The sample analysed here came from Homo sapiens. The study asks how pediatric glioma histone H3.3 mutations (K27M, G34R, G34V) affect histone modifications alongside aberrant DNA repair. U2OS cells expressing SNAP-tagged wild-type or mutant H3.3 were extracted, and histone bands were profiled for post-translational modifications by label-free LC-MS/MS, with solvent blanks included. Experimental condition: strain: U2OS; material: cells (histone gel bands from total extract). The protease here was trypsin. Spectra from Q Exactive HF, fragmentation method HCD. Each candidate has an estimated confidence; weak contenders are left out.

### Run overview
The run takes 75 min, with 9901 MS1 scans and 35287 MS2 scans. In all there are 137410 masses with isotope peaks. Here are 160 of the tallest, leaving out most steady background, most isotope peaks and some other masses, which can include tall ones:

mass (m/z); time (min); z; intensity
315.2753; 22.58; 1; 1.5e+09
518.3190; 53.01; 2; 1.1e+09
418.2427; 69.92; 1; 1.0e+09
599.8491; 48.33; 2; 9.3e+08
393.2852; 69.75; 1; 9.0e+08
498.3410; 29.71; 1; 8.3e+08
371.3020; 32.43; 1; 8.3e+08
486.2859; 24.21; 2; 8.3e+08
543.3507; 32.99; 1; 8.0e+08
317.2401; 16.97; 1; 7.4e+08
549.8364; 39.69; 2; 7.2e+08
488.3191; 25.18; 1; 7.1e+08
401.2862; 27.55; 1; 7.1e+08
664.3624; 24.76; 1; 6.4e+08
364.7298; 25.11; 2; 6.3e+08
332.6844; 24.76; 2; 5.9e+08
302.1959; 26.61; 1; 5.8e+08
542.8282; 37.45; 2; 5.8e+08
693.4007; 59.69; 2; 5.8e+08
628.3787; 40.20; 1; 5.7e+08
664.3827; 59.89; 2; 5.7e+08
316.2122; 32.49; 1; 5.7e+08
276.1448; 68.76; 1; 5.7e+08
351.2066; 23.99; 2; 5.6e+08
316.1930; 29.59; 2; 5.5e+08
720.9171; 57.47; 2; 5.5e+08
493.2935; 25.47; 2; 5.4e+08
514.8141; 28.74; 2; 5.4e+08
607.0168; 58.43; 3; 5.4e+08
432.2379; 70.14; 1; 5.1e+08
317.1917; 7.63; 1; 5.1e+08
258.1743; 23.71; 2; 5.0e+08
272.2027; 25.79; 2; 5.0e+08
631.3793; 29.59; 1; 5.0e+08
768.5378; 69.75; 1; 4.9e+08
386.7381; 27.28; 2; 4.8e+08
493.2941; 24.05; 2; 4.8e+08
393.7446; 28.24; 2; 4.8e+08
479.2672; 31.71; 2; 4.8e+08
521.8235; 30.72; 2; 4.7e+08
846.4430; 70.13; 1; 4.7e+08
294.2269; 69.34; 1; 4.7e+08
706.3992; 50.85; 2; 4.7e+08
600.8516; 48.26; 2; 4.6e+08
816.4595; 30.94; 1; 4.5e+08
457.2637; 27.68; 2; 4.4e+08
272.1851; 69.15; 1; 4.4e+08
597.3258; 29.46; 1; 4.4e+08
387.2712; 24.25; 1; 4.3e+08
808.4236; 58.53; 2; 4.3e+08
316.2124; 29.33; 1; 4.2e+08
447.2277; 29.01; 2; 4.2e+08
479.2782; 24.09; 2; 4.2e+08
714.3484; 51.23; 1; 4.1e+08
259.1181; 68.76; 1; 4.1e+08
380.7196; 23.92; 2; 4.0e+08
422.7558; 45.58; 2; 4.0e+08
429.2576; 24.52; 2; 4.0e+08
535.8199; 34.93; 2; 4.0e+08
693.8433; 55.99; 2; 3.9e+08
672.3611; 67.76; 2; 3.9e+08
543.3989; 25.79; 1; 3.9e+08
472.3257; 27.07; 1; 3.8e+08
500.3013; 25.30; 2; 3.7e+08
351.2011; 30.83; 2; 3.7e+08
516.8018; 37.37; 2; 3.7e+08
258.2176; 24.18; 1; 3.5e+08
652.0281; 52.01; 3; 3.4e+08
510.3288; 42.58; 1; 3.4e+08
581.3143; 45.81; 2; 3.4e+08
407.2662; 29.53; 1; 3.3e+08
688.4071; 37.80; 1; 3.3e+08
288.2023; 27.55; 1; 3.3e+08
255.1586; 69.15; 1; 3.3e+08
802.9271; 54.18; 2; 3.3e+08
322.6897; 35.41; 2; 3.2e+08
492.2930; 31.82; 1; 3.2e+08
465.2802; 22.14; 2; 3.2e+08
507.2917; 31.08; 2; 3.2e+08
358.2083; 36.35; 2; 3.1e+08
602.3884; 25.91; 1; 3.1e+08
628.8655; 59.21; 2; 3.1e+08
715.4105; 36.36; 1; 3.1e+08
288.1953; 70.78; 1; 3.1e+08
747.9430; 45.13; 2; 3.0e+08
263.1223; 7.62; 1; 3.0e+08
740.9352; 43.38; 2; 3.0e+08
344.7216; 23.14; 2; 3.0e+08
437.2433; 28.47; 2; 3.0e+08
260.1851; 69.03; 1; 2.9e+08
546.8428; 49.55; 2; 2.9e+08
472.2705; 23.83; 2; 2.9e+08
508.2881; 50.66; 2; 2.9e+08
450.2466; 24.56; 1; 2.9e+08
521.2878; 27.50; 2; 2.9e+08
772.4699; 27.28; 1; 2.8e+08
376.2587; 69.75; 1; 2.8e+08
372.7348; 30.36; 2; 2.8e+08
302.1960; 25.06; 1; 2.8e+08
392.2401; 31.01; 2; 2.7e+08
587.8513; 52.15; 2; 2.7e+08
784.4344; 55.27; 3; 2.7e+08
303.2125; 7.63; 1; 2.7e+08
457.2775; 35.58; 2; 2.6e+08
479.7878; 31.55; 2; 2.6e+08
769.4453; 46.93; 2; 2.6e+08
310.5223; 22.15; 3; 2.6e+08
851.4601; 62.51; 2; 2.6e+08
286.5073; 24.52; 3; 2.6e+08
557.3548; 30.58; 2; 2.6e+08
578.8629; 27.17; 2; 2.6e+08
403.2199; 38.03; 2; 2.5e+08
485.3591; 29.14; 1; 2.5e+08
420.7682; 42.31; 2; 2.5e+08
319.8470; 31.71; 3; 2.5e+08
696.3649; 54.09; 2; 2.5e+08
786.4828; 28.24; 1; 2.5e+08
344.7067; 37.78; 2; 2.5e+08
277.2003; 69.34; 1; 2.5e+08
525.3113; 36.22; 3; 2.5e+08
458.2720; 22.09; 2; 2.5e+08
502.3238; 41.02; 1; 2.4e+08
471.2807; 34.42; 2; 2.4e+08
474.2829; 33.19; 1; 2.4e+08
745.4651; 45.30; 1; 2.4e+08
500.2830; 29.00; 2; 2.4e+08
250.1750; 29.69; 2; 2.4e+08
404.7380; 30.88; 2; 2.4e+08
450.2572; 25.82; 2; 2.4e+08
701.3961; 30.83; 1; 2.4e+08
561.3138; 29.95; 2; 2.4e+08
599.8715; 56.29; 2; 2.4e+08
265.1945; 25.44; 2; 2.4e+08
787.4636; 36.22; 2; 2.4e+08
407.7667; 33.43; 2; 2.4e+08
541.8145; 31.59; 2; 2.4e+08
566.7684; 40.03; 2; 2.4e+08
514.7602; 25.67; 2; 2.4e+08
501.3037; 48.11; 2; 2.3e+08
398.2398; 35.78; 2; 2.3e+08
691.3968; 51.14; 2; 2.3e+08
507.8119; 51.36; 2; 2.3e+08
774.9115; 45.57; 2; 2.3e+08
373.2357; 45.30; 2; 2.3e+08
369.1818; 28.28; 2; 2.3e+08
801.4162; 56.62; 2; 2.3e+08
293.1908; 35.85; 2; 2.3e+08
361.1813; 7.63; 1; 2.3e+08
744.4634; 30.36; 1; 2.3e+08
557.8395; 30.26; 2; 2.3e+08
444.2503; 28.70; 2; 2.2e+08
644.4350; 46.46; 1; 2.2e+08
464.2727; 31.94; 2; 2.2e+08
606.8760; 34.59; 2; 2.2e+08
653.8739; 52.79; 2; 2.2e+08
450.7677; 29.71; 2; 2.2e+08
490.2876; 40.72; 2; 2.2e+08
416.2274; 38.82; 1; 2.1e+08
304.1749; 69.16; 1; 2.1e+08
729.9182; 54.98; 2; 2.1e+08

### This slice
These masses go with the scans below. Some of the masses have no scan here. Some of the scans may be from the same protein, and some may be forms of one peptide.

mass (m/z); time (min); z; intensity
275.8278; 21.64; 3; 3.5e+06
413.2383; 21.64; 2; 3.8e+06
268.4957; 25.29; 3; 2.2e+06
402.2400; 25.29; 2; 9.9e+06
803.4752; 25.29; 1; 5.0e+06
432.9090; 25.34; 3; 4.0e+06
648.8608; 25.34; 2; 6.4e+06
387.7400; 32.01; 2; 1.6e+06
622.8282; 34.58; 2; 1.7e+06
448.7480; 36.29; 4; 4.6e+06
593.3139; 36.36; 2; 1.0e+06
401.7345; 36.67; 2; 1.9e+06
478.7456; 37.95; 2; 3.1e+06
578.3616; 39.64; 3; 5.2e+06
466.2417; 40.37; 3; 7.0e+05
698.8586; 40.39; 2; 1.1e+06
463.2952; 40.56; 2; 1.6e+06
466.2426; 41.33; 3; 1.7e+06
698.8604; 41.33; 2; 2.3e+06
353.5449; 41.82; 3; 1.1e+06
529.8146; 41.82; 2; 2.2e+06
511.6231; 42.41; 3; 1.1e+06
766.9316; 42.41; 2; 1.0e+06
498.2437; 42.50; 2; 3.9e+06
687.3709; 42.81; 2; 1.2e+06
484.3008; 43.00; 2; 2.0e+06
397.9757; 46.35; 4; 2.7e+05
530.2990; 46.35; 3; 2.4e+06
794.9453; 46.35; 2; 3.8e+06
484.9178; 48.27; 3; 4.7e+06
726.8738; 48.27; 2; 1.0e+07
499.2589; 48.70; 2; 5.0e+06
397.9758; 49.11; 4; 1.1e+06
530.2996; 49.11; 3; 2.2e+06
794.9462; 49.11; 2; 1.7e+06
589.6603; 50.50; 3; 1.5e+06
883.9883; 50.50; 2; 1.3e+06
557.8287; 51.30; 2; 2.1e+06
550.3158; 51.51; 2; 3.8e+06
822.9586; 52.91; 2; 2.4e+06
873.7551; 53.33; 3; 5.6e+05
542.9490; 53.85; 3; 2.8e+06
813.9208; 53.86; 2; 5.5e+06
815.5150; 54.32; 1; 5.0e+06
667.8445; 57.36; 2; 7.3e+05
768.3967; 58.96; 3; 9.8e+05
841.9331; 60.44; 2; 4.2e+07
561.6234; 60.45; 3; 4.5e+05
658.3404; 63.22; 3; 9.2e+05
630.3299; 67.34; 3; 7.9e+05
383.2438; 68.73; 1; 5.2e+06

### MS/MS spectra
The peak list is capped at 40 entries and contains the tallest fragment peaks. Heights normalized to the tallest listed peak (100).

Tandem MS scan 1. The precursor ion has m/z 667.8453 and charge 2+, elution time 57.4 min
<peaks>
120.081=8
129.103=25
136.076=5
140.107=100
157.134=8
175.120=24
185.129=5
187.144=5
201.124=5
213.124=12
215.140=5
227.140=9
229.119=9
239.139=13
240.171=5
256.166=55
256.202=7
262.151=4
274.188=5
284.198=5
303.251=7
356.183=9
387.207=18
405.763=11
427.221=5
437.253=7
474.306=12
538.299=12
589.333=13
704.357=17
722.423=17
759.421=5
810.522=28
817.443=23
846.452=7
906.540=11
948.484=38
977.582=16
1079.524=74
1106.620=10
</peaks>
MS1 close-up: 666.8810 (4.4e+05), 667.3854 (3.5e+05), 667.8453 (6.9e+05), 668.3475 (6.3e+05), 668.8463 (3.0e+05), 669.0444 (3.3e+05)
Candidates: {"AK(prop)MMLDDIVSR": 0.90}
Source protein: Far upstream element-binding protein 2 (KHSRP, Q92945)
Annotation: 175.120 (y1), 262.151 (y2), 474.306 (y4), 589.333 (y5), 704.357 (y6), 817.443 (y7), 948.484 (y8), 1079.524 (y9), 256.166 (b2), 387.207 (b3), 239.139 (b2-NH3), 201.124 (internal LD-CO), 229.119 (internal LD)

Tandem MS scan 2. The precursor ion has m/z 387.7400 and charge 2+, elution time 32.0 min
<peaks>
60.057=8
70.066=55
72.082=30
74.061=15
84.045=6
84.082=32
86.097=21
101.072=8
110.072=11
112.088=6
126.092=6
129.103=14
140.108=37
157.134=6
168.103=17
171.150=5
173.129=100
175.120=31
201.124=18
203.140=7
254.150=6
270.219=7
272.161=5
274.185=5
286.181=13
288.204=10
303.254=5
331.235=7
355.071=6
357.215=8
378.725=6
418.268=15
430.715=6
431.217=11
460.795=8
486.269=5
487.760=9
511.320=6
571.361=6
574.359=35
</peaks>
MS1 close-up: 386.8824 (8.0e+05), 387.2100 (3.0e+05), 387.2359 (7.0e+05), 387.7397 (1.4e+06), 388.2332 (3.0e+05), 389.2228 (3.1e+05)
Candidates: {"TVGVSK(prop)K": 0.60, "TVGVSKK(prop)": 0.25, "none of these": 0.15}
Source protein: Small ribosomal subunit protein uS13 (RPS18, P62269)
Annotation, taking the likeliest candidate: 331.235 (y2), 418.268 (y3), 574.359 (y5), 201.124 (b2), 357.215 (b4), 129.103 (y1-H2O), 74.061 (a1), 173.129 (a2), 72.082 (imm V), 84.082 (imm K-NH3)

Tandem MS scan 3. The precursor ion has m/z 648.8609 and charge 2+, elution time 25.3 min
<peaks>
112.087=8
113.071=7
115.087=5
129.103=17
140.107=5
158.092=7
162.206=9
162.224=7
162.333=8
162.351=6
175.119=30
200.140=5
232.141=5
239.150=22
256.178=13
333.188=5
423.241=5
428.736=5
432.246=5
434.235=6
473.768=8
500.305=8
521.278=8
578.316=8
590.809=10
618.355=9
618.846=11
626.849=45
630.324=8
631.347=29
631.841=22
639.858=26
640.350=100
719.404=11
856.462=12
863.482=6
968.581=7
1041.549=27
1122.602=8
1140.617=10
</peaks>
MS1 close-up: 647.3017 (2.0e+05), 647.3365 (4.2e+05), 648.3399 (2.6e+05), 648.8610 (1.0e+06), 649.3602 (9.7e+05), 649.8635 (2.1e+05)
Candidates: {"VRGQHTK(prop)TTGR": 0.90}
Source protein: Small ribosomal subunit protein uS13 (RPS18, P62269)
Annotation: 175.119 (y1), 232.141 (y2), 333.188 (y3), 434.235 (y4), 618.355 (y5), 719.404 (y6), 856.462 (y7), 428.736 (y7 2+), 1041.549 (y9), 521.278 (y9 2+), 256.178 (b2), 578.316 (b5), 863.482 (b7), 432.246 (b7 2+), 1122.602 (b10), 158.092 (y1-NH3), 590.809 (y10-NH3 2+), 239.150 (b2-NH3), 423.241 (b4-H2O), 473.768 (b8-H2O 2+), 639.858 (precursor-H2O 2+), 640.350 (precursor-NH3 2+), 112.087 (imm R-NH3)

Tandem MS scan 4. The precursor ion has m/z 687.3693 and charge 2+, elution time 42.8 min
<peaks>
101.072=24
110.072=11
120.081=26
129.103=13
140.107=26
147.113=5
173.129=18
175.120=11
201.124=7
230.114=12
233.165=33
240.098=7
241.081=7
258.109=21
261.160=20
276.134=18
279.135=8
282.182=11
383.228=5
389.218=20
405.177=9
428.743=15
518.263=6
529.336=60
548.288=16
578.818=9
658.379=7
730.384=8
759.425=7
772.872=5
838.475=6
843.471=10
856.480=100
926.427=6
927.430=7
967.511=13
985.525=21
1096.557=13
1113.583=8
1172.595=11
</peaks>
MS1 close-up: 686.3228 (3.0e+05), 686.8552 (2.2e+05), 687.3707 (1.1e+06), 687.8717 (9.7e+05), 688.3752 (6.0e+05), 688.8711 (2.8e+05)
Candidates: {"IFQEPTEPK(prop)TK": 0.90}
Source protein: Ribonucleoside-diphosphate reductase subunit M2 (RRM2, P31350)
Annotation: 147.113 (y1), 529.336 (y4), 658.379 (y5), 759.425 (y6), 856.480 (y7), 428.743 (y7 2+), 985.525 (y8), 1113.583 (y9), 261.160 (b2), 389.218 (b3), 518.263 (b4), 129.103 (y1-H2O), 838.475 (y7-H2O), 967.511 (y8-H2O), 1096.557 (y9-NH3), 548.288 (y9-H2O 2+), 233.165 (a2), 230.114 (internal QE-CO), 240.098 (internal QE-H2O), 258.109 (internal QE), 276.134 (internal FQ), 282.182 (internal PK(prop)), 383.228 (internal PK(prop)T), 405.177 (internal FQE), 101.072 (imm Q), 120.081 (imm F)

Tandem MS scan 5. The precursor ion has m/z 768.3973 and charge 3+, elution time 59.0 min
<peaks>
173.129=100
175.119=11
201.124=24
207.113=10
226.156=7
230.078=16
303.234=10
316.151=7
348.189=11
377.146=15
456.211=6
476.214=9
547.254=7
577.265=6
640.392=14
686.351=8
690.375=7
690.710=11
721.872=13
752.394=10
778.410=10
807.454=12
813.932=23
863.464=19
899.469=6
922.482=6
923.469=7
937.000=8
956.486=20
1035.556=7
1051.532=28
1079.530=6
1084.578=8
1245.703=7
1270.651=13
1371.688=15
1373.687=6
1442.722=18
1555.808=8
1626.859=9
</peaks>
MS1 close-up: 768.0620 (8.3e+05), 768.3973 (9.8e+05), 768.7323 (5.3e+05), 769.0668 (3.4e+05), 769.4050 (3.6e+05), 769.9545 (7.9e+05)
Candidates: {"TVDNFVALATGEKGFGYK(prop)NSK picked at isotope +1": 0.75, "none of these": 0.25}
Source protein: Peptidyl-prolyl cis-trans isomerase B (PPIB, P23284), if the peptide is right
Annotation: 348.189 (y3), 752.394 (y6), 899.469 (y7), 956.486 (y8), 1084.578 (y9), 1270.651 (y11), 1371.688 (y12), 686.351 (y12 2+), 1442.722 (y13), 721.872 (y13 2+), 1555.808 (y14), 778.410 (y14 2+), 1626.859 (y15), 813.932 (y15 2+), 863.464 (y16 2+), 937.000 (y17 2+), 1051.532 (y19 2+), 201.124 (b2), 316.151 (b3), 577.265 (b5), 173.129 (a2), 230.078 (internal DN), 377.146 (internal DNF), 476.214 (internal VDNF)

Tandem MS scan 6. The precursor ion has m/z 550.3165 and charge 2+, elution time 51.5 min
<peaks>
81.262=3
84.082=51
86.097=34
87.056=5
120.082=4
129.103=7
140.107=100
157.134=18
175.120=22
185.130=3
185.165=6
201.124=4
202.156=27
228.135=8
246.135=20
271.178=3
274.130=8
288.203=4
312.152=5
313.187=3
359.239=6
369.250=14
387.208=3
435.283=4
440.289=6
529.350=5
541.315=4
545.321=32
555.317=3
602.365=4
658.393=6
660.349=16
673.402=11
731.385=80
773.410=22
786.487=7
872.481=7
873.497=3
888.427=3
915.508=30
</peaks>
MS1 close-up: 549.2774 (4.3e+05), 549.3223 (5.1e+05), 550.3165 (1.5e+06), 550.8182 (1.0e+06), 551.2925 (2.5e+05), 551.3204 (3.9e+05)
Candidates: {"K(prop)K(prop)ADWALR": 0.80, "(prop)-KK(prop)ADWALR": 0.05}
Source protein: Ribonucleoside-diphosphate reductase subunit M2 (RRM2, P31350) (or a close relative)
Annotation, taking the likeliest candidate: 175.120 (y1), 288.203 (y2), 359.239 (y3), 545.321 (y4), 660.349 (y5), 731.385 (y6), 915.508 (y7), 369.250 (b2), 440.289 (b3), 555.317 (b4), 271.178 (y2-NH3), 157.134 (a1), 541.315 (precursor-H2O 2+), 185.130 (internal AL), 86.097 (imm L/I)

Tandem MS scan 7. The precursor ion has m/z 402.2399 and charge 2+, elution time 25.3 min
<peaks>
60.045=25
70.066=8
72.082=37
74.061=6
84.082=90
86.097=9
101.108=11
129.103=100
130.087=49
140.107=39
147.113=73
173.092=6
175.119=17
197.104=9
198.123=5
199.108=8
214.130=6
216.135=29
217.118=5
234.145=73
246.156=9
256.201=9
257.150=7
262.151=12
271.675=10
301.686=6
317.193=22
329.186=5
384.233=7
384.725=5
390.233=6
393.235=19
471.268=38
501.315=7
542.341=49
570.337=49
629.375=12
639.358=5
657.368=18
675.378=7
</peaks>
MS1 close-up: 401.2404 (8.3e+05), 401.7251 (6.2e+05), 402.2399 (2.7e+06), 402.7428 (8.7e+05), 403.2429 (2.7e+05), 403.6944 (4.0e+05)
Candidates: {"GRTVGVSK": 0.99}
Source protein: Small ribosomal subunit protein uS13 (RPS18, P62269)
Annotation: 147.113 (y1), 234.145 (y2), 390.233 (y4), 214.130 (b2), 471.268 (b5), 570.337 (b6), 657.368 (b7), 329.186 (b7 2+), 129.103 (y1-H2O), 130.087 (y1-NH3), 216.135 (y2-H2O), 217.118 (y2-NH3), 197.104 (b2-NH3), 639.358 (b7-H2O), 542.341 (a6), 629.375 (a7), 393.235 (precursor-H2O 2+), 60.045 (imm S), 72.082 (imm V), 74.061 (imm T), 84.082 (imm K-NH3), 101.108 (imm K)

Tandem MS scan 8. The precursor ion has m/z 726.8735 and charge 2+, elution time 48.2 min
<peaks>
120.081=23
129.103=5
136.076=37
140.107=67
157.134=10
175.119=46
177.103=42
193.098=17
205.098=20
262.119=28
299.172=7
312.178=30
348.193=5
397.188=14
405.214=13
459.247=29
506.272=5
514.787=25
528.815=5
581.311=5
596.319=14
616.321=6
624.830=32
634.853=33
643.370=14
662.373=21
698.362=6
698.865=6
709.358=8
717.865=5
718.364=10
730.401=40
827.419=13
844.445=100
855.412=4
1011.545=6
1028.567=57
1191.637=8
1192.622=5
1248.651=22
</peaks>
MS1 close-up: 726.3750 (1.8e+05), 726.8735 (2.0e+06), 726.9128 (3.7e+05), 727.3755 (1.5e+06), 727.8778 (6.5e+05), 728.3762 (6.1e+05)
Candidates: {"GFGYK(prop)NSK(prop)FHR": 0.90}
Source protein: Peptidyl-prolyl cis-trans isomerase B (PPIB, P23284)
Annotation: 175.119 (y1), 312.178 (y2), 459.247 (y3), 643.370 (y4), 730.401 (y5), 844.445 (y6), 1028.567 (y7), 514.787 (y7 2+), 1191.637 (y8), 596.319 (y8 2+), 1248.651 (y9), 624.830 (y9 2+), 698.362 (y10 2+), 205.098 (b2), 262.119 (b3), 827.419 (y6-NH3), 1011.545 (y7-NH3), 506.272 (y7-NH3 2+), 616.321 (y9-NH3 2+), 177.103 (a2), 717.865 (precursor-H2O 2+), 718.364 (precursor-NH3 2+), 299.172 (internal K(prop)N), 348.193 (internal YK(prop)), 405.214 (internal GYK(prop)), 120.081 (imm F), 136.076 (imm Y), 698.865 (y10 2+ iso1)

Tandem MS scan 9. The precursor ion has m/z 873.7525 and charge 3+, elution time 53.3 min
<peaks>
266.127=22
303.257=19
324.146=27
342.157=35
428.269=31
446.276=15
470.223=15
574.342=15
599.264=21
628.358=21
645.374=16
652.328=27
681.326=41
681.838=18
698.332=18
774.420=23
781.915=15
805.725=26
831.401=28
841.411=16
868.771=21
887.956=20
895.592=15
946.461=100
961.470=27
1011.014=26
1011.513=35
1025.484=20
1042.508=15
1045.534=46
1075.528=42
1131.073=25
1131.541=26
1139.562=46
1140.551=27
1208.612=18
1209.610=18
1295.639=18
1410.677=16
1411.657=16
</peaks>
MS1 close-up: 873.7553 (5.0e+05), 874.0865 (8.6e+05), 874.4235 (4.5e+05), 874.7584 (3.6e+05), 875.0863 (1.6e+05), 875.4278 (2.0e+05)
Candidates: {"GFHQEVFLGKDLGGFDEDAEPRR": 0.90}
Source protein: 45 kDa calcium-binding protein (SDF4, Q9BRK5)
Annotation: 428.269 (y3), 628.358 (y5), 681.326 (y12 2+), 831.401 (y15 2+), 887.956 (y16 2+), 961.470 (y17 2+), 1011.014 (y18 2+), 1075.528 (y19 2+), 1139.562 (y20 2+), 342.157 (b3), 470.223 (b4), 599.264 (b5), 698.332 (b6), 324.146 (b3-H2O), 446.276 (internal FLGK), 1011.513 (y18 2+ iso1)

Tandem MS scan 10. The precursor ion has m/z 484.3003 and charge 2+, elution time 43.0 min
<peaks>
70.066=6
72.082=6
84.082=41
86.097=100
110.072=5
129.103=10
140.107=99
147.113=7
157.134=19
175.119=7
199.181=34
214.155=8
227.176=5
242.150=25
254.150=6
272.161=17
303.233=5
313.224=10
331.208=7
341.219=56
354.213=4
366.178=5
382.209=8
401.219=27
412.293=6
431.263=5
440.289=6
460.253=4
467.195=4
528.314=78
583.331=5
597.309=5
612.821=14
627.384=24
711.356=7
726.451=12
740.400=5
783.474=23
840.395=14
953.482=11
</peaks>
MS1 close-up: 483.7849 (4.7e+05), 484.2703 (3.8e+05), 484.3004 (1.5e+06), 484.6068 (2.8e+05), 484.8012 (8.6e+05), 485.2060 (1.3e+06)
Candidates: {"K(prop)GVVPGGGLK": 0.90}
Source protein: Eukaryotic translation initiation factor 3 subunit J (EIF3J, O75822)
Annotation: 147.113 (y1), 431.263 (y5), 528.314 (y6), 627.384 (y7), 726.451 (y8), 783.474 (y9), 242.150 (b2), 341.219 (b3), 440.289 (b4), 129.103 (y1-H2O), 157.134 (a1), 214.155 (a2), 313.224 (a3), 412.293 (a4), 254.150 (internal VPG), 382.209 (internal PGGGL), 70.066 (imm P), 72.082 (imm V), 84.082 (imm K-NH3), 86.097 (imm L/I)

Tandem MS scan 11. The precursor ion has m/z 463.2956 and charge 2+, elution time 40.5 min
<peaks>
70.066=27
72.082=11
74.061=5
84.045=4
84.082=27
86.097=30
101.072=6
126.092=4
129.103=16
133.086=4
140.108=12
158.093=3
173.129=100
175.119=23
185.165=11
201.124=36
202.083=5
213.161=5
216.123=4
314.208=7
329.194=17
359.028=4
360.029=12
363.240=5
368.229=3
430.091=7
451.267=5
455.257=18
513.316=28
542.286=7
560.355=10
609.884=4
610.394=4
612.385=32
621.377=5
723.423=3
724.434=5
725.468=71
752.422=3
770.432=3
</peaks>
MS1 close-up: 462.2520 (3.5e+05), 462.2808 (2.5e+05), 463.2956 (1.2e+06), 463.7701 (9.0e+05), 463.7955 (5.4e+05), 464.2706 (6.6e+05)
Candidates: {"TVIVK(prop)GPR": 0.90}
Source protein: Large ribosomal subunit protein uL6 (RPL9, P32969)
Annotation: 175.119 (y1), 329.194 (y3), 513.316 (y4), 612.385 (y5), 725.468 (y6), 363.240 (y6 2+), 201.124 (b2), 314.208 (b3), 158.093 (y1-NH3), 74.061 (a1), 173.129 (a2), 185.165 (internal VI-CO), 213.161 (internal VI), 70.066 (imm P), 72.082 (imm V), 86.097 (imm L/I)

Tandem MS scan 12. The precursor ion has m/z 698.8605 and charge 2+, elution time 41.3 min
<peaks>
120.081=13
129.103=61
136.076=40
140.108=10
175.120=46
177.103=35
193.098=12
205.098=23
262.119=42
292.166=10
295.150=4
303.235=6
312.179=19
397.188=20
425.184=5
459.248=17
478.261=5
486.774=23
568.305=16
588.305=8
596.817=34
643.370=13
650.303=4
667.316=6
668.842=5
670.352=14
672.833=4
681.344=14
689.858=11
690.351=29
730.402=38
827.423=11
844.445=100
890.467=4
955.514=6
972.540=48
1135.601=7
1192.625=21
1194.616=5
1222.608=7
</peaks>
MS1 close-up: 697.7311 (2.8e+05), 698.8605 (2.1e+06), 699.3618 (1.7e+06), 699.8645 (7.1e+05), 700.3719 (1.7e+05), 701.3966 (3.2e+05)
Relative to scan 8, this peptide measures about 56.03 Da lighter. Shared peaks include that scan's b2, b3, y1, y2, y3, y4, y5 and y6. Moved by the same mass, divided by the ion's charge: that scan's y7 to 972.540, y7 2+ to 486.774, y8 to 1135.601, y8 2+ to 568.305, y9 to 1192.625.
Candidates: {"GFGYKNSK(prop)FHR": 0.90}
Source protein: Peptidyl-prolyl cis-trans isomerase B (PPIB, P23284)
Annotation: 175.120 (y1), 312.179 (y2), 459.248 (y3), 643.370 (y4), 730.402 (y5), 844.445 (y6), 972.540 (y7), 486.774 (y7 2+), 1135.601 (y8), 568.305 (y8 2+), 1192.625 (y9), 596.817 (y9 2+), 670.352 (y10 2+), 205.098 (b2), 262.119 (b3), 425.184 (b4), 667.316 (b6), 1222.608 (b10), 295.150 (y2-NH3), 827.423 (y6-NH3), 955.514 (y7-NH3), 478.261 (y7-NH3 2+), 588.305 (y9-NH3 2+), 177.103 (a2), 397.188 (a4), 1194.616 (a10), 689.858 (precursor-H2O 2+), 690.351 (precursor-NH3 2+), 292.166 (internal YK), 120.081 (imm F), 136.076 (imm Y)

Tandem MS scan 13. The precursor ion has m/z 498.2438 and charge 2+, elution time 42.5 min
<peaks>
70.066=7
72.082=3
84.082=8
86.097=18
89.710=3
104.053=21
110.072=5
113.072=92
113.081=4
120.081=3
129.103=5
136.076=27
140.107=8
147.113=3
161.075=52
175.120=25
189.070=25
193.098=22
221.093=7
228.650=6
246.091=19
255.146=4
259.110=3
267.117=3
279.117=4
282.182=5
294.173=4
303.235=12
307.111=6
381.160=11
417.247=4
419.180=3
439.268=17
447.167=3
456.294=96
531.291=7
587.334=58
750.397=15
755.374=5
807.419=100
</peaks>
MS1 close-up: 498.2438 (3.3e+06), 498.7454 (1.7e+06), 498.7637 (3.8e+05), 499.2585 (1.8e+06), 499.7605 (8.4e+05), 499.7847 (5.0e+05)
Candidates: {"GMGYMPK(prop)R": 0.90}
Source protein: Coronin-1C (CORO1C, Q9ULV4) (or a close relative)
Annotation: 175.120 (y1), 456.294 (y3), 587.334 (y4), 294.173 (y4 2+), 750.397 (y5), 807.419 (y6), 189.070 (b2), 246.091 (b3), 439.268 (y3-NH3), 161.075 (a2), 193.098 (internal GY-CO), 221.093 (internal GY), 282.182 (internal PK(prop)), 70.066 (imm P), 104.053 (imm M), 136.076 (imm Y)

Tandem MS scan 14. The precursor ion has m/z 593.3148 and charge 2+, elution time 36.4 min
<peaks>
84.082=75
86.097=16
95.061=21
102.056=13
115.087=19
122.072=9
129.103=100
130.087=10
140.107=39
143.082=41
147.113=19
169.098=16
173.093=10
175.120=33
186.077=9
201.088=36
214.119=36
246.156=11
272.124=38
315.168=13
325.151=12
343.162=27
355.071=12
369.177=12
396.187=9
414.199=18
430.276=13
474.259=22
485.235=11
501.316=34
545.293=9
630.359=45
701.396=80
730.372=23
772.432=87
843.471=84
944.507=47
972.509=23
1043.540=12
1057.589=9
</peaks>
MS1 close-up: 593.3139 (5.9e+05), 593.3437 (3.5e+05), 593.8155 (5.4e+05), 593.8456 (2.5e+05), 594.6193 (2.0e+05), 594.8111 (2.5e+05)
Candidates: {"AAAEAAAEAK(prop)AR": 0.90}
Source protein: Melanoma-associated antigen D2 (MAGED2, Q9UNF1)
Annotation: 175.120 (y1), 246.156 (y2), 430.276 (y3), 501.316 (y4), 630.359 (y5), 701.396 (y6), 772.432 (y7), 843.471 (y8), 972.509 (y9), 1043.540 (y10), 143.082 (b2), 214.119 (b3), 343.162 (b4), 414.199 (b5), 485.235 (b6), 325.151 (b4-H2O), 396.187 (b5-H2O), 115.087 (a2), 315.168 (a4), 173.093 (internal AE-CO), 201.088 (internal AE), 272.124 (internal AAE), 102.056 (imm E)

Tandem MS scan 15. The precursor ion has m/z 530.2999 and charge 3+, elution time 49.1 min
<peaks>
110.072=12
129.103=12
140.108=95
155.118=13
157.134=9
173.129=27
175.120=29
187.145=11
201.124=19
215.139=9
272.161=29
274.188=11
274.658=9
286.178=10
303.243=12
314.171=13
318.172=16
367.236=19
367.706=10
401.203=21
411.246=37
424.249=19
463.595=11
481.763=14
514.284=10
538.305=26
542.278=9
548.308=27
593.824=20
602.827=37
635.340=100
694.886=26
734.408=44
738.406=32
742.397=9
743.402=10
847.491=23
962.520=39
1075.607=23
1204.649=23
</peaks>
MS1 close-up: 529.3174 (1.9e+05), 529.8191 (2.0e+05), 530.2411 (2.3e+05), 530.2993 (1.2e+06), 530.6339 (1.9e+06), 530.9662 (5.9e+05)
Candidates: {"LSK(prop)ELDLVSHHVR": 0.90}
Source protein: Nucleobindin-2 (NUCB2, P80303)
Annotation: 175.120 (y1), 274.188 (y2), 411.246 (y3), 548.308 (y4), 274.658 (y4 2+), 635.340 (y5), 318.172 (y5 2+), 734.408 (y6), 367.706 (y6 2+), 847.491 (y7), 424.249 (y7 2+), 962.520 (y8), 481.763 (y8 2+), 1075.607 (y9), 538.305 (y9 2+), 1204.649 (y10), 602.827 (y10 2+), 694.886 (y11 2+), 463.595 (y11 3+), 738.406 (y12 2+), 201.124 (b2), 514.284 (b4), 742.397 (b6), 593.824 (y10-H2O 2+), 367.236 (b3-H2O), 173.129 (a2), 272.161 (internal SK(prop)), 286.178 (internal K(prop)E-CO), 314.171 (internal K(prop)E), 401.203 (internal SK(prop)E), 110.072 (imm H)

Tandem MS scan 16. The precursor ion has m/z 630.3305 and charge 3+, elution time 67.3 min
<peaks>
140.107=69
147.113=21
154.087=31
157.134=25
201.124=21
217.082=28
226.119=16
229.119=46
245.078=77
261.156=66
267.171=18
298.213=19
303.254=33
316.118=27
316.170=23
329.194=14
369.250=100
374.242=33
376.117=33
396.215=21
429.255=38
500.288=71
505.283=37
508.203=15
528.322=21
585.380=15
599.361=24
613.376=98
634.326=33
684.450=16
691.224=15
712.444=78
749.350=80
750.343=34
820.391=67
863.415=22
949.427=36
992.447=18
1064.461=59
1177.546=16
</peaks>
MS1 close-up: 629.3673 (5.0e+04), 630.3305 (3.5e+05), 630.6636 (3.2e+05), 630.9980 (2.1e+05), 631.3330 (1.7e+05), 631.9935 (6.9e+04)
Candidates: {"AIK(prop)MLVLDEADEMLNK": 0.90}
Source protein: Eukaryotic initiation factor 4A-III (EIF4A3, P38919)
Annotation: 147.113 (y1), 261.156 (y2), 374.242 (y3), 505.283 (y4), 634.326 (y5), 749.350 (y6), 820.391 (y7), 949.427 (y8), 1064.461 (y9), 1177.546 (y10), 369.250 (b3), 500.288 (b4), 613.376 (b5), 712.444 (b6), 157.134 (a2), 585.380 (a5), 684.450 (a6), 201.124 (internal LD-CO), 217.082 (internal DE-CO), 229.119 (internal LD), 245.078 (internal DE), 298.213 (internal IK(prop)), 316.170 (internal K(prop)M), 376.117 (internal DEM), 429.255 (internal IK(prop)M), 528.322 (internal K(prop)MLV)

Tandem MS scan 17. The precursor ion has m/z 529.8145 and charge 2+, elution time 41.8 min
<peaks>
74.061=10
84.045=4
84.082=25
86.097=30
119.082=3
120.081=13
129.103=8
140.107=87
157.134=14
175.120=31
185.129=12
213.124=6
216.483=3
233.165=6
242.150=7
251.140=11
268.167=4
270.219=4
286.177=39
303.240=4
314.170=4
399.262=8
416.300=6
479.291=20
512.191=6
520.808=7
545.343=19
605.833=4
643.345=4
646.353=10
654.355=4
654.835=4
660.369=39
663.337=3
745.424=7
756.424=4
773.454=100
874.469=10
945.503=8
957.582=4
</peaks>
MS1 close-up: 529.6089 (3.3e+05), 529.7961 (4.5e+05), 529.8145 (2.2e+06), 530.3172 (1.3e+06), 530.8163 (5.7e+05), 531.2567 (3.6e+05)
Candidates: {"TK(prop)LDELKR": 0.90}
Source protein: Nucleobindin-2 (NUCB2, P80303) (or a close relative)
Annotation: 175.120 (y1), 416.300 (y3), 545.343 (y4), 660.369 (y5), 773.454 (y6), 957.582 (y7), 479.291 (y7 2+), 286.177 (b2), 399.262 (b3), 756.424 (b6), 643.345 (y5-NH3), 268.167 (b2-H2O), 74.061 (a1), 520.808 (precursor-H2O 2+), 84.045 (imm E-H2O), 84.082 (imm K-NH3), 86.097 (imm L/I)

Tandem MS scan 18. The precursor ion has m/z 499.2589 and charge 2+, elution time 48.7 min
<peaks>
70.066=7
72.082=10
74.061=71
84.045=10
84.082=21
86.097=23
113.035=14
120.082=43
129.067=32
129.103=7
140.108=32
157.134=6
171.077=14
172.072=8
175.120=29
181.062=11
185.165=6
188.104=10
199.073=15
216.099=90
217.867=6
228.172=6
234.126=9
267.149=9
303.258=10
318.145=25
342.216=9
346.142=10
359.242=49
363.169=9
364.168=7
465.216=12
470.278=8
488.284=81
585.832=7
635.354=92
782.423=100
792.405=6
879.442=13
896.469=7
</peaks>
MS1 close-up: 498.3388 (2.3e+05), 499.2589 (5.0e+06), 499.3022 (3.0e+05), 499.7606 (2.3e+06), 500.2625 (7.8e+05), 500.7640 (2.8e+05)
Candidates: {"TNFFEK(prop)R": 0.90}
Source protein: Ribonucleoside-diphosphate reductase subunit M2 (RRM2, P31350) (or a close relative)
Annotation: 175.120 (y1), 359.242 (y2), 488.284 (y3), 635.354 (y4), 782.423 (y5), 896.469 (y6), 216.099 (b2), 363.169 (b3), 342.216 (y2-NH3), 470.278 (y3-H2O), 879.442 (y6-NH3), 199.073 (b2-NH3), 346.142 (b3-NH3), 74.061 (a1), 188.104 (a2), 84.045 (imm E-H2O), 120.082 (imm F)

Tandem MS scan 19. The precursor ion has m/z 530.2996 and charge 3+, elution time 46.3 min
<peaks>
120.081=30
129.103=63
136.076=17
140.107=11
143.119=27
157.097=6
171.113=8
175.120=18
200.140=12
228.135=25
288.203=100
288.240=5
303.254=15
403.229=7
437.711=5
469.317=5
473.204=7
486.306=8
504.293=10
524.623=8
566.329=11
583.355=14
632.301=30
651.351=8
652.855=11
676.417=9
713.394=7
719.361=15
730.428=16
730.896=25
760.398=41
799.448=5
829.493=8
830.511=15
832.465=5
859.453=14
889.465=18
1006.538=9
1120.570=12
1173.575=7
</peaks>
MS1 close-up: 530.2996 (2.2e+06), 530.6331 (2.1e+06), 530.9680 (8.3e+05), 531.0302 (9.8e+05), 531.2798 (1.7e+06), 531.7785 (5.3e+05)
Candidates: {"KGVAINFVKNDDIR": 0.99}
Source protein: Eukaryotic initiation factor 4A-III (EIF4A3, P38919)
Annotation: 175.120 (y1), 288.203 (y2), 403.229 (y3), 632.301 (y5), 760.398 (y6), 859.453 (y7), 1006.538 (y8), 1120.570 (y9), 652.855 (y11 2+), 730.896 (y13 2+), 469.317 (b5), 583.355 (b6), 730.428 (b7), 829.493 (b8), 651.351 (b12 2+), 566.329 (b6-NH3), 713.394 (b7-NH3), 524.623 (precursor-NH3 3+), 129.103 (internal GV-CO), 143.119 (internal VA-CO), 157.097 (internal GV), 171.113 (internal VA), 200.140 (internal IN-CO), 228.135 (internal IN), 120.081 (imm F)

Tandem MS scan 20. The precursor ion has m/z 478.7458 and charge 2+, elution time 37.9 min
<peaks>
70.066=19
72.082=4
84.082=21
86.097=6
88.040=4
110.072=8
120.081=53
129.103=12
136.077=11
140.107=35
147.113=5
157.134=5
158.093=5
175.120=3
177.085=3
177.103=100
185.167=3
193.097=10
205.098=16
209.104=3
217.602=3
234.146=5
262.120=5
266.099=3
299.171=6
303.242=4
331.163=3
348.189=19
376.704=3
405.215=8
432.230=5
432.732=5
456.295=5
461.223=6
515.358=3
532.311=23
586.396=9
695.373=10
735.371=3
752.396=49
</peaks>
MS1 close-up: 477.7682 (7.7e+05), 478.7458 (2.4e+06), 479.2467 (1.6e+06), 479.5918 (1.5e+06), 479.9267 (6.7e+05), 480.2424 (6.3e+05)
Against scan 12, this peptide measures about 440.23 Da lighter. Shared peaks include that scan's b2 and b3. Moved by the same mass, divided by the ion's charge: scan 12's y7 to 532.311 (y4 here), y8 to 695.373 (y5 here), y9 to 752.396 (y6 here), y9 2+ to 376.704 (y6 2+ here).
Candidates: {"GFGYK(prop)NSK": 0.90}
Source protein: Peptidyl-prolyl cis-trans isomerase B (PPIB, P23284)
Annotation: 147.113 (y1), 234.146 (y2), 348.189 (y3), 532.311 (y4), 695.373 (y5), 752.396 (y6), 376.704 (y6 2+), 205.098 (b2), 262.120 (b3), 129.103 (y1-H2O), 331.163 (y3-NH3), 735.371 (y6-NH3), 177.103 (a2), 299.171 (internal K(prop)N), 405.215 (internal GYK(prop)), 84.082 (imm K-NH3), 120.081 (imm F), 136.077 (imm Y)

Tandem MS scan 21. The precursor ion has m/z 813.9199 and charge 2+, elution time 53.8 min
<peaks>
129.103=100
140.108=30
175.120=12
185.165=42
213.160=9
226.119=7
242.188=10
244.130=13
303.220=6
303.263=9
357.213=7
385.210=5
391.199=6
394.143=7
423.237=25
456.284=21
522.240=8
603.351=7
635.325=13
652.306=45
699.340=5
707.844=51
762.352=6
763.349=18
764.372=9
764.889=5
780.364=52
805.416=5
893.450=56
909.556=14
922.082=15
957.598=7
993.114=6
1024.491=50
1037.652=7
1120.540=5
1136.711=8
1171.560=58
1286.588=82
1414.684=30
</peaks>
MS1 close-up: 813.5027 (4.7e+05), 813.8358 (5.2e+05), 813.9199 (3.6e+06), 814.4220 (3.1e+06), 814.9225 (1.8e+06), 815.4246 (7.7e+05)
Candidates: {"VIKDFMIQGGDFTR": 0.99}
Source protein: Peptidyl-prolyl cis-trans isomerase B (PPIB, P23284)
Annotation: 175.120 (y1), 423.237 (y3), 652.306 (y6), 780.364 (y7), 893.450 (y8), 1024.491 (y9), 1171.560 (y10), 1286.588 (y11), 1414.684 (y12), 707.844 (y12 2+), 213.160 (b2), 456.284 (b4), 603.351 (b5), 762.352 (y7-H2O), 185.165 (a2), 805.416 (precursor-NH3 2+), 242.188 (internal IK), 244.130 (internal KD), 357.213 (internal IKD), 391.199 (internal KDF), 394.143 (internal DFM), 522.240 (internal KDFM)

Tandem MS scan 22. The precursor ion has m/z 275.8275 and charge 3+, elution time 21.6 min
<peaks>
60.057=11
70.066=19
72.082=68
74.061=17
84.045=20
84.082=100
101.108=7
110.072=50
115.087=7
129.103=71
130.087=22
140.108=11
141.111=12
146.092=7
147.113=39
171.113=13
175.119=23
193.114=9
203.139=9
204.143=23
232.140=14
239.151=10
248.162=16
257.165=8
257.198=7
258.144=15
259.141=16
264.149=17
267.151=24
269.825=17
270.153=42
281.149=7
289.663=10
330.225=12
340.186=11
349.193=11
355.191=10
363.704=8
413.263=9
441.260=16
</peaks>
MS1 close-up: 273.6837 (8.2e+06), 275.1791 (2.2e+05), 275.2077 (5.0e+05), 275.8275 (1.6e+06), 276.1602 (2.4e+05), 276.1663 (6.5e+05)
Relative to scan 3, this peptide measures about 471.25 Da lighter. Shifted by that mass, divided by the ion's charge: that scan's y5 to 147.113 (y1 here), y6 to 248.162 (y2 here), y7 2+ to 193.114 (y3 2+ here).
Candidates: {"VRGQHTK": 0.98}
Source protein: Small ribosomal subunit protein uS13 (RPS18, P62269)
Annotation: 147.113 (y1), 74.061 (y1 2+), 248.162 (y2), 193.114 (y3 2+), 363.704 (y6 2+), 441.260 (b4), 289.663 (b5 2+), 340.186 (b6 2+), 129.103 (y1-H2O), 130.087 (y1-NH3), 355.191 (y6-NH3 2+), 239.151 (b2-NH3), 281.149 (b5-NH3 2+), 413.263 (a4), 269.825 (precursor-H2O 3+), 270.153 (precursor-NH3 3+), 72.082 (imm V), 84.045 (imm Q-NH3), 84.082 (imm K-NH3), 101.108 (imm K), 110.072 (imm H)

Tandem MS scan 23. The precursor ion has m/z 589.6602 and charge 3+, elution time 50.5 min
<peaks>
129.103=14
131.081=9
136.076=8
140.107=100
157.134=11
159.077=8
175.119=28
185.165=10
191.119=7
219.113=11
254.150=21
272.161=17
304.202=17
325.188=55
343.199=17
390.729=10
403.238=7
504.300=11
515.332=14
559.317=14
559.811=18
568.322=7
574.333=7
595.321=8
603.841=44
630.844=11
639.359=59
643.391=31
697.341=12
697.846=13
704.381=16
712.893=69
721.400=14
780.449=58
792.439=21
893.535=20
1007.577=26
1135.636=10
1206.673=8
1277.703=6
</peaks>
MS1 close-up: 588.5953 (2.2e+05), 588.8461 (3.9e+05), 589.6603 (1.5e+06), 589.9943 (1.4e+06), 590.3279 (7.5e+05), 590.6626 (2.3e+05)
Candidates: {"ASK(prop)FAAQNLHQNLIR": 0.90}
Source protein: Integrin-linked kinase-associated serine/threonine phosphatase 2C (ILKAP, Q9H0C8)
Annotation: 175.119 (y1), 515.332 (y4), 643.391 (y5), 780.449 (y6), 390.729 (y6 2+), 893.535 (y7), 1007.577 (y8), 1135.636 (y9), 568.322 (y9 2+), 1206.673 (y10), 603.841 (y10 2+), 1277.703 (y11), 639.359 (y11 2+), 712.893 (y12 2+), 159.077 (b2), 343.199 (b3), 559.811 (y9-NH3 2+), 595.321 (y10-NH3 2+), 630.844 (y11-NH3 2+), 704.381 (y12-NH3 2+), 325.188 (b3-H2O), 131.081 (a2), 191.119 (internal FA-CO), 219.113 (internal FA), 254.150 (internal SK(prop)-H2O), 272.161 (internal SK(prop)), 403.238 (internal K(prop)FA)

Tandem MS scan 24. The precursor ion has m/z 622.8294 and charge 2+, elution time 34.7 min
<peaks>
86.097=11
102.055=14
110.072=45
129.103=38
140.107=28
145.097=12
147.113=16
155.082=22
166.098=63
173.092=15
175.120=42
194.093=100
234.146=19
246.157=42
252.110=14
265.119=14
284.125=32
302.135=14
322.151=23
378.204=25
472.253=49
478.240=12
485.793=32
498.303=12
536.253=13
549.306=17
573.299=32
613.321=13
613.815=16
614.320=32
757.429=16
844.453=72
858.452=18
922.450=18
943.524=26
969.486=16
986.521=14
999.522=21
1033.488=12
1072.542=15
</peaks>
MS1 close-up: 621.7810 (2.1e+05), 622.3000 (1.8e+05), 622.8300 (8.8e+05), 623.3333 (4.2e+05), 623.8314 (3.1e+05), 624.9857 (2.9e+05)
Candidates: {"ATEVSK(prop)TPEAR": 0.90}
Source protein: Melanoma-associated antigen D2 (MAGED2, Q9UNF1)
Annotation: 175.120 (y1), 246.157 (y2), 472.253 (y4), 573.299 (y5), 757.429 (y6), 844.453 (y7), 943.524 (y8), 173.092 (b2), 302.135 (b3), 155.082 (b2-H2O), 284.125 (b3-H2O), 378.204 (b7-H2O 2+), 145.097 (a2), 614.320 (precursor-NH3 2+), 102.055 (imm E)

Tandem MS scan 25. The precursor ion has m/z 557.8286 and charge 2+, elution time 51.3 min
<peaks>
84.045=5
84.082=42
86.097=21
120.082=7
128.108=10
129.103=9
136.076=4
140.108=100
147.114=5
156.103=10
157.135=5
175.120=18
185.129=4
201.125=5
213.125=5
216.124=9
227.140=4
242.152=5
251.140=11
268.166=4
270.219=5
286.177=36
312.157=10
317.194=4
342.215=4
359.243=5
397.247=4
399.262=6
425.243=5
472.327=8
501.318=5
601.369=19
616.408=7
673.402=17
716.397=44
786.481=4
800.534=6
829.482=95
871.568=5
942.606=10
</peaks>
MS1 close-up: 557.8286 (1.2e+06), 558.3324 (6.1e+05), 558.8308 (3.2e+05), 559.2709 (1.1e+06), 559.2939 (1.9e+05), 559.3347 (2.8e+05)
Relative to scan 17, this peptide measures about 56.03 Da heavier. Shared peaks include that scan's b2, b3 and y1. Moved by the same mass: scan 17's y3 to 472.327, y4 to 601.369, y5 to 716.397, y6 to 829.482.
Candidates: {"TK(prop)LDELK(prop)R": 0.90}
Source protein: Nucleobindin-2 (NUCB2, P80303) (or a close relative)
Annotation: 175.120 (y1), 359.243 (y2), 472.327 (y3), 601.369 (y4), 716.397 (y5), 829.482 (y6), 286.177 (b2), 399.262 (b3), 342.215 (y2-NH3), 268.166 (b2-H2O), 84.045 (imm E-H2O), 86.097 (imm L/I)

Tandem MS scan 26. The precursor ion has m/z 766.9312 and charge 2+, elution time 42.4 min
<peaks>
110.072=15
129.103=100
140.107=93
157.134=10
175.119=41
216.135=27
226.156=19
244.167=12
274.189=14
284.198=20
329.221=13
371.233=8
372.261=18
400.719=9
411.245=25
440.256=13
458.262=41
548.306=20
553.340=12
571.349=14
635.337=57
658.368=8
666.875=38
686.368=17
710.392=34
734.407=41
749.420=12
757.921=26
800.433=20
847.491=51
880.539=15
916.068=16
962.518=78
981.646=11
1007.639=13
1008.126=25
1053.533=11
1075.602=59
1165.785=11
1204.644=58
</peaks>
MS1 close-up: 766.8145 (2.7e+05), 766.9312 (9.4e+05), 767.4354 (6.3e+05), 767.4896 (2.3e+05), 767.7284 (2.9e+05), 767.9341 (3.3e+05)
Against scan 15, the neutral mass is about 56.03 Da lighter. Shared peaks include scan 15's y3, y4, y5, y6, y7, y8, y9 and y10. Moved by the same mass, divided by the ion's charge: scan 15's b4 to 458.262, b6 to 686.368, y11 2+ to 666.875, y12 2+ to 710.392.
Candidates: {"LSKELDLVSHHVR": 0.99}
Source protein: Nucleobindin-2 (NUCB2, P80303)
Annotation: 175.119 (y1), 274.189 (y2), 411.245 (y3), 548.306 (y4), 635.337 (y5), 734.407 (y6), 847.491 (y7), 962.518 (y8), 1075.602 (y9), 1204.644 (y10), 666.875 (y11 2+), 710.392 (y12 2+), 329.221 (b3), 458.262 (b4), 571.349 (b5), 686.368 (b6), 658.368 (y11-NH3 2+), 440.256 (b4-H2O), 553.340 (b5-H2O), 757.921 (precursor-H2O 2+), 216.135 (internal SK), 110.072 (imm H)

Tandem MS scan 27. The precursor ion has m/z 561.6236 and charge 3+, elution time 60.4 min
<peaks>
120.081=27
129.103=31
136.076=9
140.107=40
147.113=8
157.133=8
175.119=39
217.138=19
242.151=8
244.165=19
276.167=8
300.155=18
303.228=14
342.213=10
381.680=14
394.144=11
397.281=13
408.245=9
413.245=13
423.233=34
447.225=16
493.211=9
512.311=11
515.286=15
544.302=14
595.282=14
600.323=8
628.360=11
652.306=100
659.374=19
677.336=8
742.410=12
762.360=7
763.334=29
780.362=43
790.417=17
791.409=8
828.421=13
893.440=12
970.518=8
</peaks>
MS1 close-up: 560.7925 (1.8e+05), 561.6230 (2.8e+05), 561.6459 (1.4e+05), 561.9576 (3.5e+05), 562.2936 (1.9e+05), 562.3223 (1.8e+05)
Against scan 21, this peptide measures about 56.02 Da heavier. Shared peaks include scan 21's y1, y3, y6, y7 and y8. Moved by the same mass: scan 21's b4 to 512.311, b5 to 659.374.
Candidates: {"VIK(prop)DFMIQGGDFTR": 0.85, "none of these": 0.15}
Source protein: Peptidyl-prolyl cis-trans isomerase B (PPIB, P23284)
Annotation: 175.119 (y1), 276.167 (y2), 423.233 (y3), 595.282 (y5), 652.306 (y6), 780.362 (y7), 893.440 (y8), 447.225 (y8 2+), 397.281 (b3), 512.311 (b4), 659.374 (b5), 790.417 (b6), 762.360 (y7-H2O), 763.334 (y7-NH3), 381.680 (y7-H2O 2+), 242.151 (internal IQ), 300.155 (internal K(prop)D), 394.144 (internal DFM), 120.081 (imm F)

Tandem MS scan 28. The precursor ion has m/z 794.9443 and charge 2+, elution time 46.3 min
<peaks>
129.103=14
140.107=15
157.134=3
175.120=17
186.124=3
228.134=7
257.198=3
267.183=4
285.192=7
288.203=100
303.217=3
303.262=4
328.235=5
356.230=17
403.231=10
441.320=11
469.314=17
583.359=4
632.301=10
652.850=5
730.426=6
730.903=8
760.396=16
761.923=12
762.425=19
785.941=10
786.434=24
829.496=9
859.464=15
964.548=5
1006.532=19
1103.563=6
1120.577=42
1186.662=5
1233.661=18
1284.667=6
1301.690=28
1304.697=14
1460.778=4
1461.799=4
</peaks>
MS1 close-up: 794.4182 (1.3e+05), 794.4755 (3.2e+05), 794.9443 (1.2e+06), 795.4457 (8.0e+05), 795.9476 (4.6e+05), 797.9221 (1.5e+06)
The same neutral mass as scan 19, at another charge and at about the same time. The peaks in common include scan 19's y3, y5, y6, y7, y8, y9, y11 2+ and y13 2+.
Candidates: {"KGVAINFVKNDDIR": 0.99}
Source protein: Eukaryotic initiation factor 4A-III (EIF4A3, P38919)
Annotation: 175.120 (y1), 288.203 (y2), 403.231 (y3), 632.301 (y5), 760.396 (y6), 859.464 (y7), 1006.532 (y8), 1120.577 (y9), 1233.661 (y10), 1304.697 (y11), 652.850 (y11 2+), 1460.778 (y13), 730.903 (y13 2+), 186.124 (b2), 285.192 (b3), 356.230 (b4), 469.314 (b5), 583.359 (b6), 730.426 (b7), 829.496 (b8), 1186.662 (b11), 1301.690 (b12), 267.183 (b3-H2O), 1284.667 (b12-NH3), 257.198 (a3), 328.235 (a4), 441.320 (a5), 785.941 (precursor-H2O 2+), 786.434 (precursor-NH3 2+), 228.134 (internal IN)

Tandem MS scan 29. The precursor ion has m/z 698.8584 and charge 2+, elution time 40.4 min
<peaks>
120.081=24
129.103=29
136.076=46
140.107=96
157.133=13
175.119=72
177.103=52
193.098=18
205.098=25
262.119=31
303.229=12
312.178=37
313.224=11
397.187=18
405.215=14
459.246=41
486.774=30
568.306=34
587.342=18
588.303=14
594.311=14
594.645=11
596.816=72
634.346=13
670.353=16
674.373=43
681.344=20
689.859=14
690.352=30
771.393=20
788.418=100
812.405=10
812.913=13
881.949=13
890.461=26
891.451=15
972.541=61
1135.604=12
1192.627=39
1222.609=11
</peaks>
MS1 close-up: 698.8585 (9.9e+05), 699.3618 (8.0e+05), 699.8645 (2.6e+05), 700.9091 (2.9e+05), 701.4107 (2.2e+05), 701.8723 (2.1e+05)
Same precursor as scan 12. A modification may sit on another residue here, which would move the fragments between the two sites. Recurring here: scan 12's y3, y7, y7 2+, y8, y8 2+, y9, y9 2+ and y10 2+.
Candidates: {"GFGYK(prop)NSKFHR": 0.90}
Source protein: Peptidyl-prolyl cis-trans isomerase B (PPIB, P23284)
Annotation: 175.119 (y1), 312.178 (y2), 459.246 (y3), 587.342 (y4), 674.373 (y5), 788.418 (y6), 972.541 (y7), 486.774 (y7 2+), 1135.604 (y8), 568.306 (y8 2+), 1192.627 (y9), 596.816 (y9 2+), 670.353 (y10 2+), 205.098 (b2), 262.119 (b3), 1222.609 (b10), 771.393 (y6-NH3), 588.303 (y9-NH3 2+), 177.103 (a2), 689.859 (precursor-H2O 2+), 690.352 (precursor-NH3 2+), 405.215 (internal GYK(prop)), 120.081 (imm F), 136.076 (imm Y)

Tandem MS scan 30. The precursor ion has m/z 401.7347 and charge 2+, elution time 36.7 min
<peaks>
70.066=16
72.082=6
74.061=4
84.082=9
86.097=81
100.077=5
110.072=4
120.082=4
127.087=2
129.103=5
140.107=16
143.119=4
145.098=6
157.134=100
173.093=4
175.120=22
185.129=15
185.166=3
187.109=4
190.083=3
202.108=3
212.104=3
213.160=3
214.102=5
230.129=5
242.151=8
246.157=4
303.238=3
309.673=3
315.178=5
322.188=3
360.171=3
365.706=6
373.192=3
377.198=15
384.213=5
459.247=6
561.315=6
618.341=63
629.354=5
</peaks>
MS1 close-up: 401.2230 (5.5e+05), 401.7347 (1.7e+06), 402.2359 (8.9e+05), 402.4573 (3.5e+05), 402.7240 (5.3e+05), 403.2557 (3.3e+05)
Candidates: {"AIGK(prop)MAR": 0.90}
Source protein: Protein phosphatase 3 catalytic subunit alpha (PPP3CA, Q08209) (or a close relative)
Annotation: 175.120 (y1), 246.157 (y2), 377.198 (y3), 561.315 (y4), 618.341 (y5), 309.673 (y5 2+), 185.129 (b2), 242.151 (b3), 360.171 (y3-NH3), 157.134 (a2), 373.192 (internal GK(prop)M), 86.097 (imm L/I)

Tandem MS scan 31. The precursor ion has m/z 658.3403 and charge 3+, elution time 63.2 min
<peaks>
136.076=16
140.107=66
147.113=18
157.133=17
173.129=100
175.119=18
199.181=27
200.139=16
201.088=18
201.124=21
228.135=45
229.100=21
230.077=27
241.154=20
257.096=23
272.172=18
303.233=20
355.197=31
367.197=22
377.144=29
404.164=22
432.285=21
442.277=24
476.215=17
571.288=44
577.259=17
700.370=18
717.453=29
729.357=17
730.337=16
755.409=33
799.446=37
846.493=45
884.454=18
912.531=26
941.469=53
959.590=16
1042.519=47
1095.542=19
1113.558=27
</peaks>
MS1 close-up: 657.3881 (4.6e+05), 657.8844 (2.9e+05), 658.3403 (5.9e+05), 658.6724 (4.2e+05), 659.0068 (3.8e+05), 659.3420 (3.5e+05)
Candidates: {"TVDNFVALATGEK(prop)GFGYK": 0.90}
Source protein: Peptidyl-prolyl cis-trans isomerase B (PPIB, P23284)
Annotation: 147.113 (y1), 367.197 (y3), 571.288 (y5), 755.409 (y6), 884.454 (y7), 941.469 (y8), 1042.519 (y9), 1113.558 (y10), 201.124 (b2), 577.259 (b5), 1095.542 (y10-H2O), 729.357 (b7-H2O), 730.337 (b7-NH3), 173.129 (a2), 230.077 (internal DN), 377.144 (internal DNF), 476.215 (internal VDNF), 136.076 (imm Y)

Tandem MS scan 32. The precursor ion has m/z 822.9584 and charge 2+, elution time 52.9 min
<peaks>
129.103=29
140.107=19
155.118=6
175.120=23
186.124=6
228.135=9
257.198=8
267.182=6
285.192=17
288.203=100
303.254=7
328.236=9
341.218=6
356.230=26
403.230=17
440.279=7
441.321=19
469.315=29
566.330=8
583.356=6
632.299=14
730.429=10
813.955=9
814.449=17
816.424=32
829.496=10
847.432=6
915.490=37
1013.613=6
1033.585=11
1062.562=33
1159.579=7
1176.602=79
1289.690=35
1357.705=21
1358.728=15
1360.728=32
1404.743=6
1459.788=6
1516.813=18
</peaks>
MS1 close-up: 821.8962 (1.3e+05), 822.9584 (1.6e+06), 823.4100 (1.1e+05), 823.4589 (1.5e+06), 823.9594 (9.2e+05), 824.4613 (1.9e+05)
Against scan 19, the neutral mass is about 56.03 Da heavier. The peaks in common include scan 19's b5, b6, b7, b8, y1, y2, y3 and y5. Moved by the same mass: scan 19's y6 to 816.424, y7 to 915.490, y8 to 1062.562, y9 to 1176.602.
Candidates: {"KGVAINFVK(prop)NDDIR": 0.90}
Source protein: Eukaryotic initiation factor 4A-III (EIF4A3, P38919)
Annotation: 175.120 (y1), 288.203 (y2), 403.230 (y3), 632.299 (y5), 816.424 (y6), 915.490 (y7), 1062.562 (y8), 1176.602 (y9), 1289.690 (y10), 1360.728 (y11), 1459.788 (y12), 1516.813 (y13), 186.124 (b2), 285.192 (b3), 356.230 (b4), 469.315 (b5), 583.356 (b6), 730.429 (b7), 829.496 (b8), 1013.613 (b9), 1357.705 (b12), 1159.579 (y9-NH3), 267.182 (b3-H2O), 566.330 (b6-NH3), 257.198 (a3), 328.236 (a4), 441.321 (a5), 813.955 (precursor-H2O 2+), 814.449 (precursor-NH3 2+), 228.135 (internal IN), 341.218 (internal GVAI)

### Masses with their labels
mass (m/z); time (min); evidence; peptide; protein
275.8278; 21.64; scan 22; VRGQHTK; RPS18
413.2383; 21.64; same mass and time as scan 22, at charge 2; VRGQHTK; RPS18
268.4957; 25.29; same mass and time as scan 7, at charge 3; GRTVGVSK; RPS18
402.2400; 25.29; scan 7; GRTVGVSK; RPS18
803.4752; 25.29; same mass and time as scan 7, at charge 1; GRTVGVSK; RPS18
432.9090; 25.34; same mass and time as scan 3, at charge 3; VRGQHTK(prop)TTGR; RPS18
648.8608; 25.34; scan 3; VRGQHTK(prop)TTGR; RPS18
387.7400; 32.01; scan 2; TVGVSK(prop)K (site uncertain); RPS18
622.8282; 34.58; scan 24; ATEVSK(prop)TPEAR; MAGED2
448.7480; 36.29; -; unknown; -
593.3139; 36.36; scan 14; AAAEAAAEAK(prop)AR; MAGED2
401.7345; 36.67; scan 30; AIGK(prop)MAR; PPP3CA (or a close relative)
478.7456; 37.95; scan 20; GFGYK(prop)NSK; PPIB
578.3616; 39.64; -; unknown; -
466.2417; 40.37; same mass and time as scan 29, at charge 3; GFGYK(prop)NSKFHR; PPIB
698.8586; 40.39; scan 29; GFGYK(prop)NSKFHR; PPIB
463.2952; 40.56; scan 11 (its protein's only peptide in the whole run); TVIVK(prop)GPR; RPL9 (rests on one peptide)
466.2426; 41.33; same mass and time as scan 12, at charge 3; GFGYKNSK(prop)FHR; PPIB
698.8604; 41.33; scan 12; GFGYKNSK(prop)FHR; PPIB
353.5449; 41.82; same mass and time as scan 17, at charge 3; TK(prop)LDELKR; NUCB2 (or a close relative)
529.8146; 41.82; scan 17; TK(prop)LDELKR; NUCB2 (or a close relative)
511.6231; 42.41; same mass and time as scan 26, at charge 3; LSKELDLVSHHVR; NUCB2
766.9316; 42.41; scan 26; LSKELDLVSHHVR; NUCB2
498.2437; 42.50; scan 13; GMGYMPK(prop)R; CORO1C (or a close relative)
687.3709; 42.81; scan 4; IFQEPTEPK(prop)TK; RRM2
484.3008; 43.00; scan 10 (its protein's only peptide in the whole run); K(prop)GVVPGGGLK; EIF3J (rests on one peptide)
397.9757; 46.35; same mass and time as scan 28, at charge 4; KGVAINFVKNDDIR; EIF4A3
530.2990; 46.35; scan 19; KGVAINFVKNDDIR; EIF4A3
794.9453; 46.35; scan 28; KGVAINFVKNDDIR; EIF4A3
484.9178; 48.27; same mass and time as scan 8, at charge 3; GFGYK(prop)NSK(prop)FHR; PPIB
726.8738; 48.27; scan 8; GFGYK(prop)NSK(prop)FHR; PPIB
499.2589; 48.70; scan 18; TNFFEK(prop)R; RRM2 (or a close relative)
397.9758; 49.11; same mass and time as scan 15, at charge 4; LSK(prop)ELDLVSHHVR; NUCB2
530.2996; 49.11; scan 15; LSK(prop)ELDLVSHHVR; NUCB2
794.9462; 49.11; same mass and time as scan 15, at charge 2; LSK(prop)ELDLVSHHVR; NUCB2
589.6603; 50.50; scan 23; ASK(prop)FAAQNLHQNLIR; ILKAP
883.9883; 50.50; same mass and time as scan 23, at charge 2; ASK(prop)FAAQNLHQNLIR; ILKAP
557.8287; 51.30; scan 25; TK(prop)LDELK(prop)R; NUCB2 (or a close relative)
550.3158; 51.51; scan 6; K(prop)K(prop)ADWALR (site uncertain); RRM2 (or a close relative)
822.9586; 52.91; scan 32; KGVAINFVK(prop)NDDIR; EIF4A3
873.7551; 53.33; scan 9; GFHQEVFLGKDLGGFDEDAEPRR; SDF4
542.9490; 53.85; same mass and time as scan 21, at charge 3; VIKDFMIQGGDFTR; PPIB
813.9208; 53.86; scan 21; VIKDFMIQGGDFTR; PPIB
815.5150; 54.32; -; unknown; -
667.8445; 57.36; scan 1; AK(prop)MMLDDIVSR; KHSRP
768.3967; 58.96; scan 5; TVDNFVALATGEKGFGYK(prop)NSK picked at isotope +1 (uncertain); PPIB, if the peptide is right
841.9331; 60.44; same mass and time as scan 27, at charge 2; VIK(prop)DFMIQGGDFTR; PPIB
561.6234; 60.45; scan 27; VIK(prop)DFMIQGGDFTR; PPIB
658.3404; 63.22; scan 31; TVDNFVALATGEK(prop)GFGYK; PPIB
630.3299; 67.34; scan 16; AIK(prop)MLVLDEADEMLNK; EIF4A3
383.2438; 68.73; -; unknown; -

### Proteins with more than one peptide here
- Scans 2, 3, 7 and 22: 4 peptides of Small ribosomal subunit protein uS13 (RPS18, P62269). These scans cover residues 131-141 and 143-151 of its 152 residues.
- Scans 4, 6 and 18: 3 peptides of Ribonucleoside-diphosphate reductase subunit M2 (RRM2, P31350). These scans cover residues 51-61, 205-212 and 359-365 of its 389 residues. 2 of the peptides could also come from a close relative.
- Scans 8, 12, 20, 21, 27, 29 and 31: 4 peptides of Peptidyl-prolyl cis-trans isomerase B (PPIB, P23284). These scans cover residues 72-109 of its 216 residues. Scan 5 may belong here too.
- Scans 14 and 24: 2 peptides of Melanoma-associated antigen D2 (MAGED2, Q9UNF1). These scans cover residues 66-76 and 485-496 of its 606 residues.
- Scans 15, 17, 25 and 26: 2 peptides of Nucleobindin-2 (NUCB2, P80303). These scans cover residues 88-108 of its 420 residues. 1 of the peptides could also come from a close relative.
- Scans 16, 19, 28 and 32: 2 peptides of Eukaryotic initiation factor 4A-III (EIF4A3, P38919). These scans cover residues 180-195 and 374-387 of its 411 residues.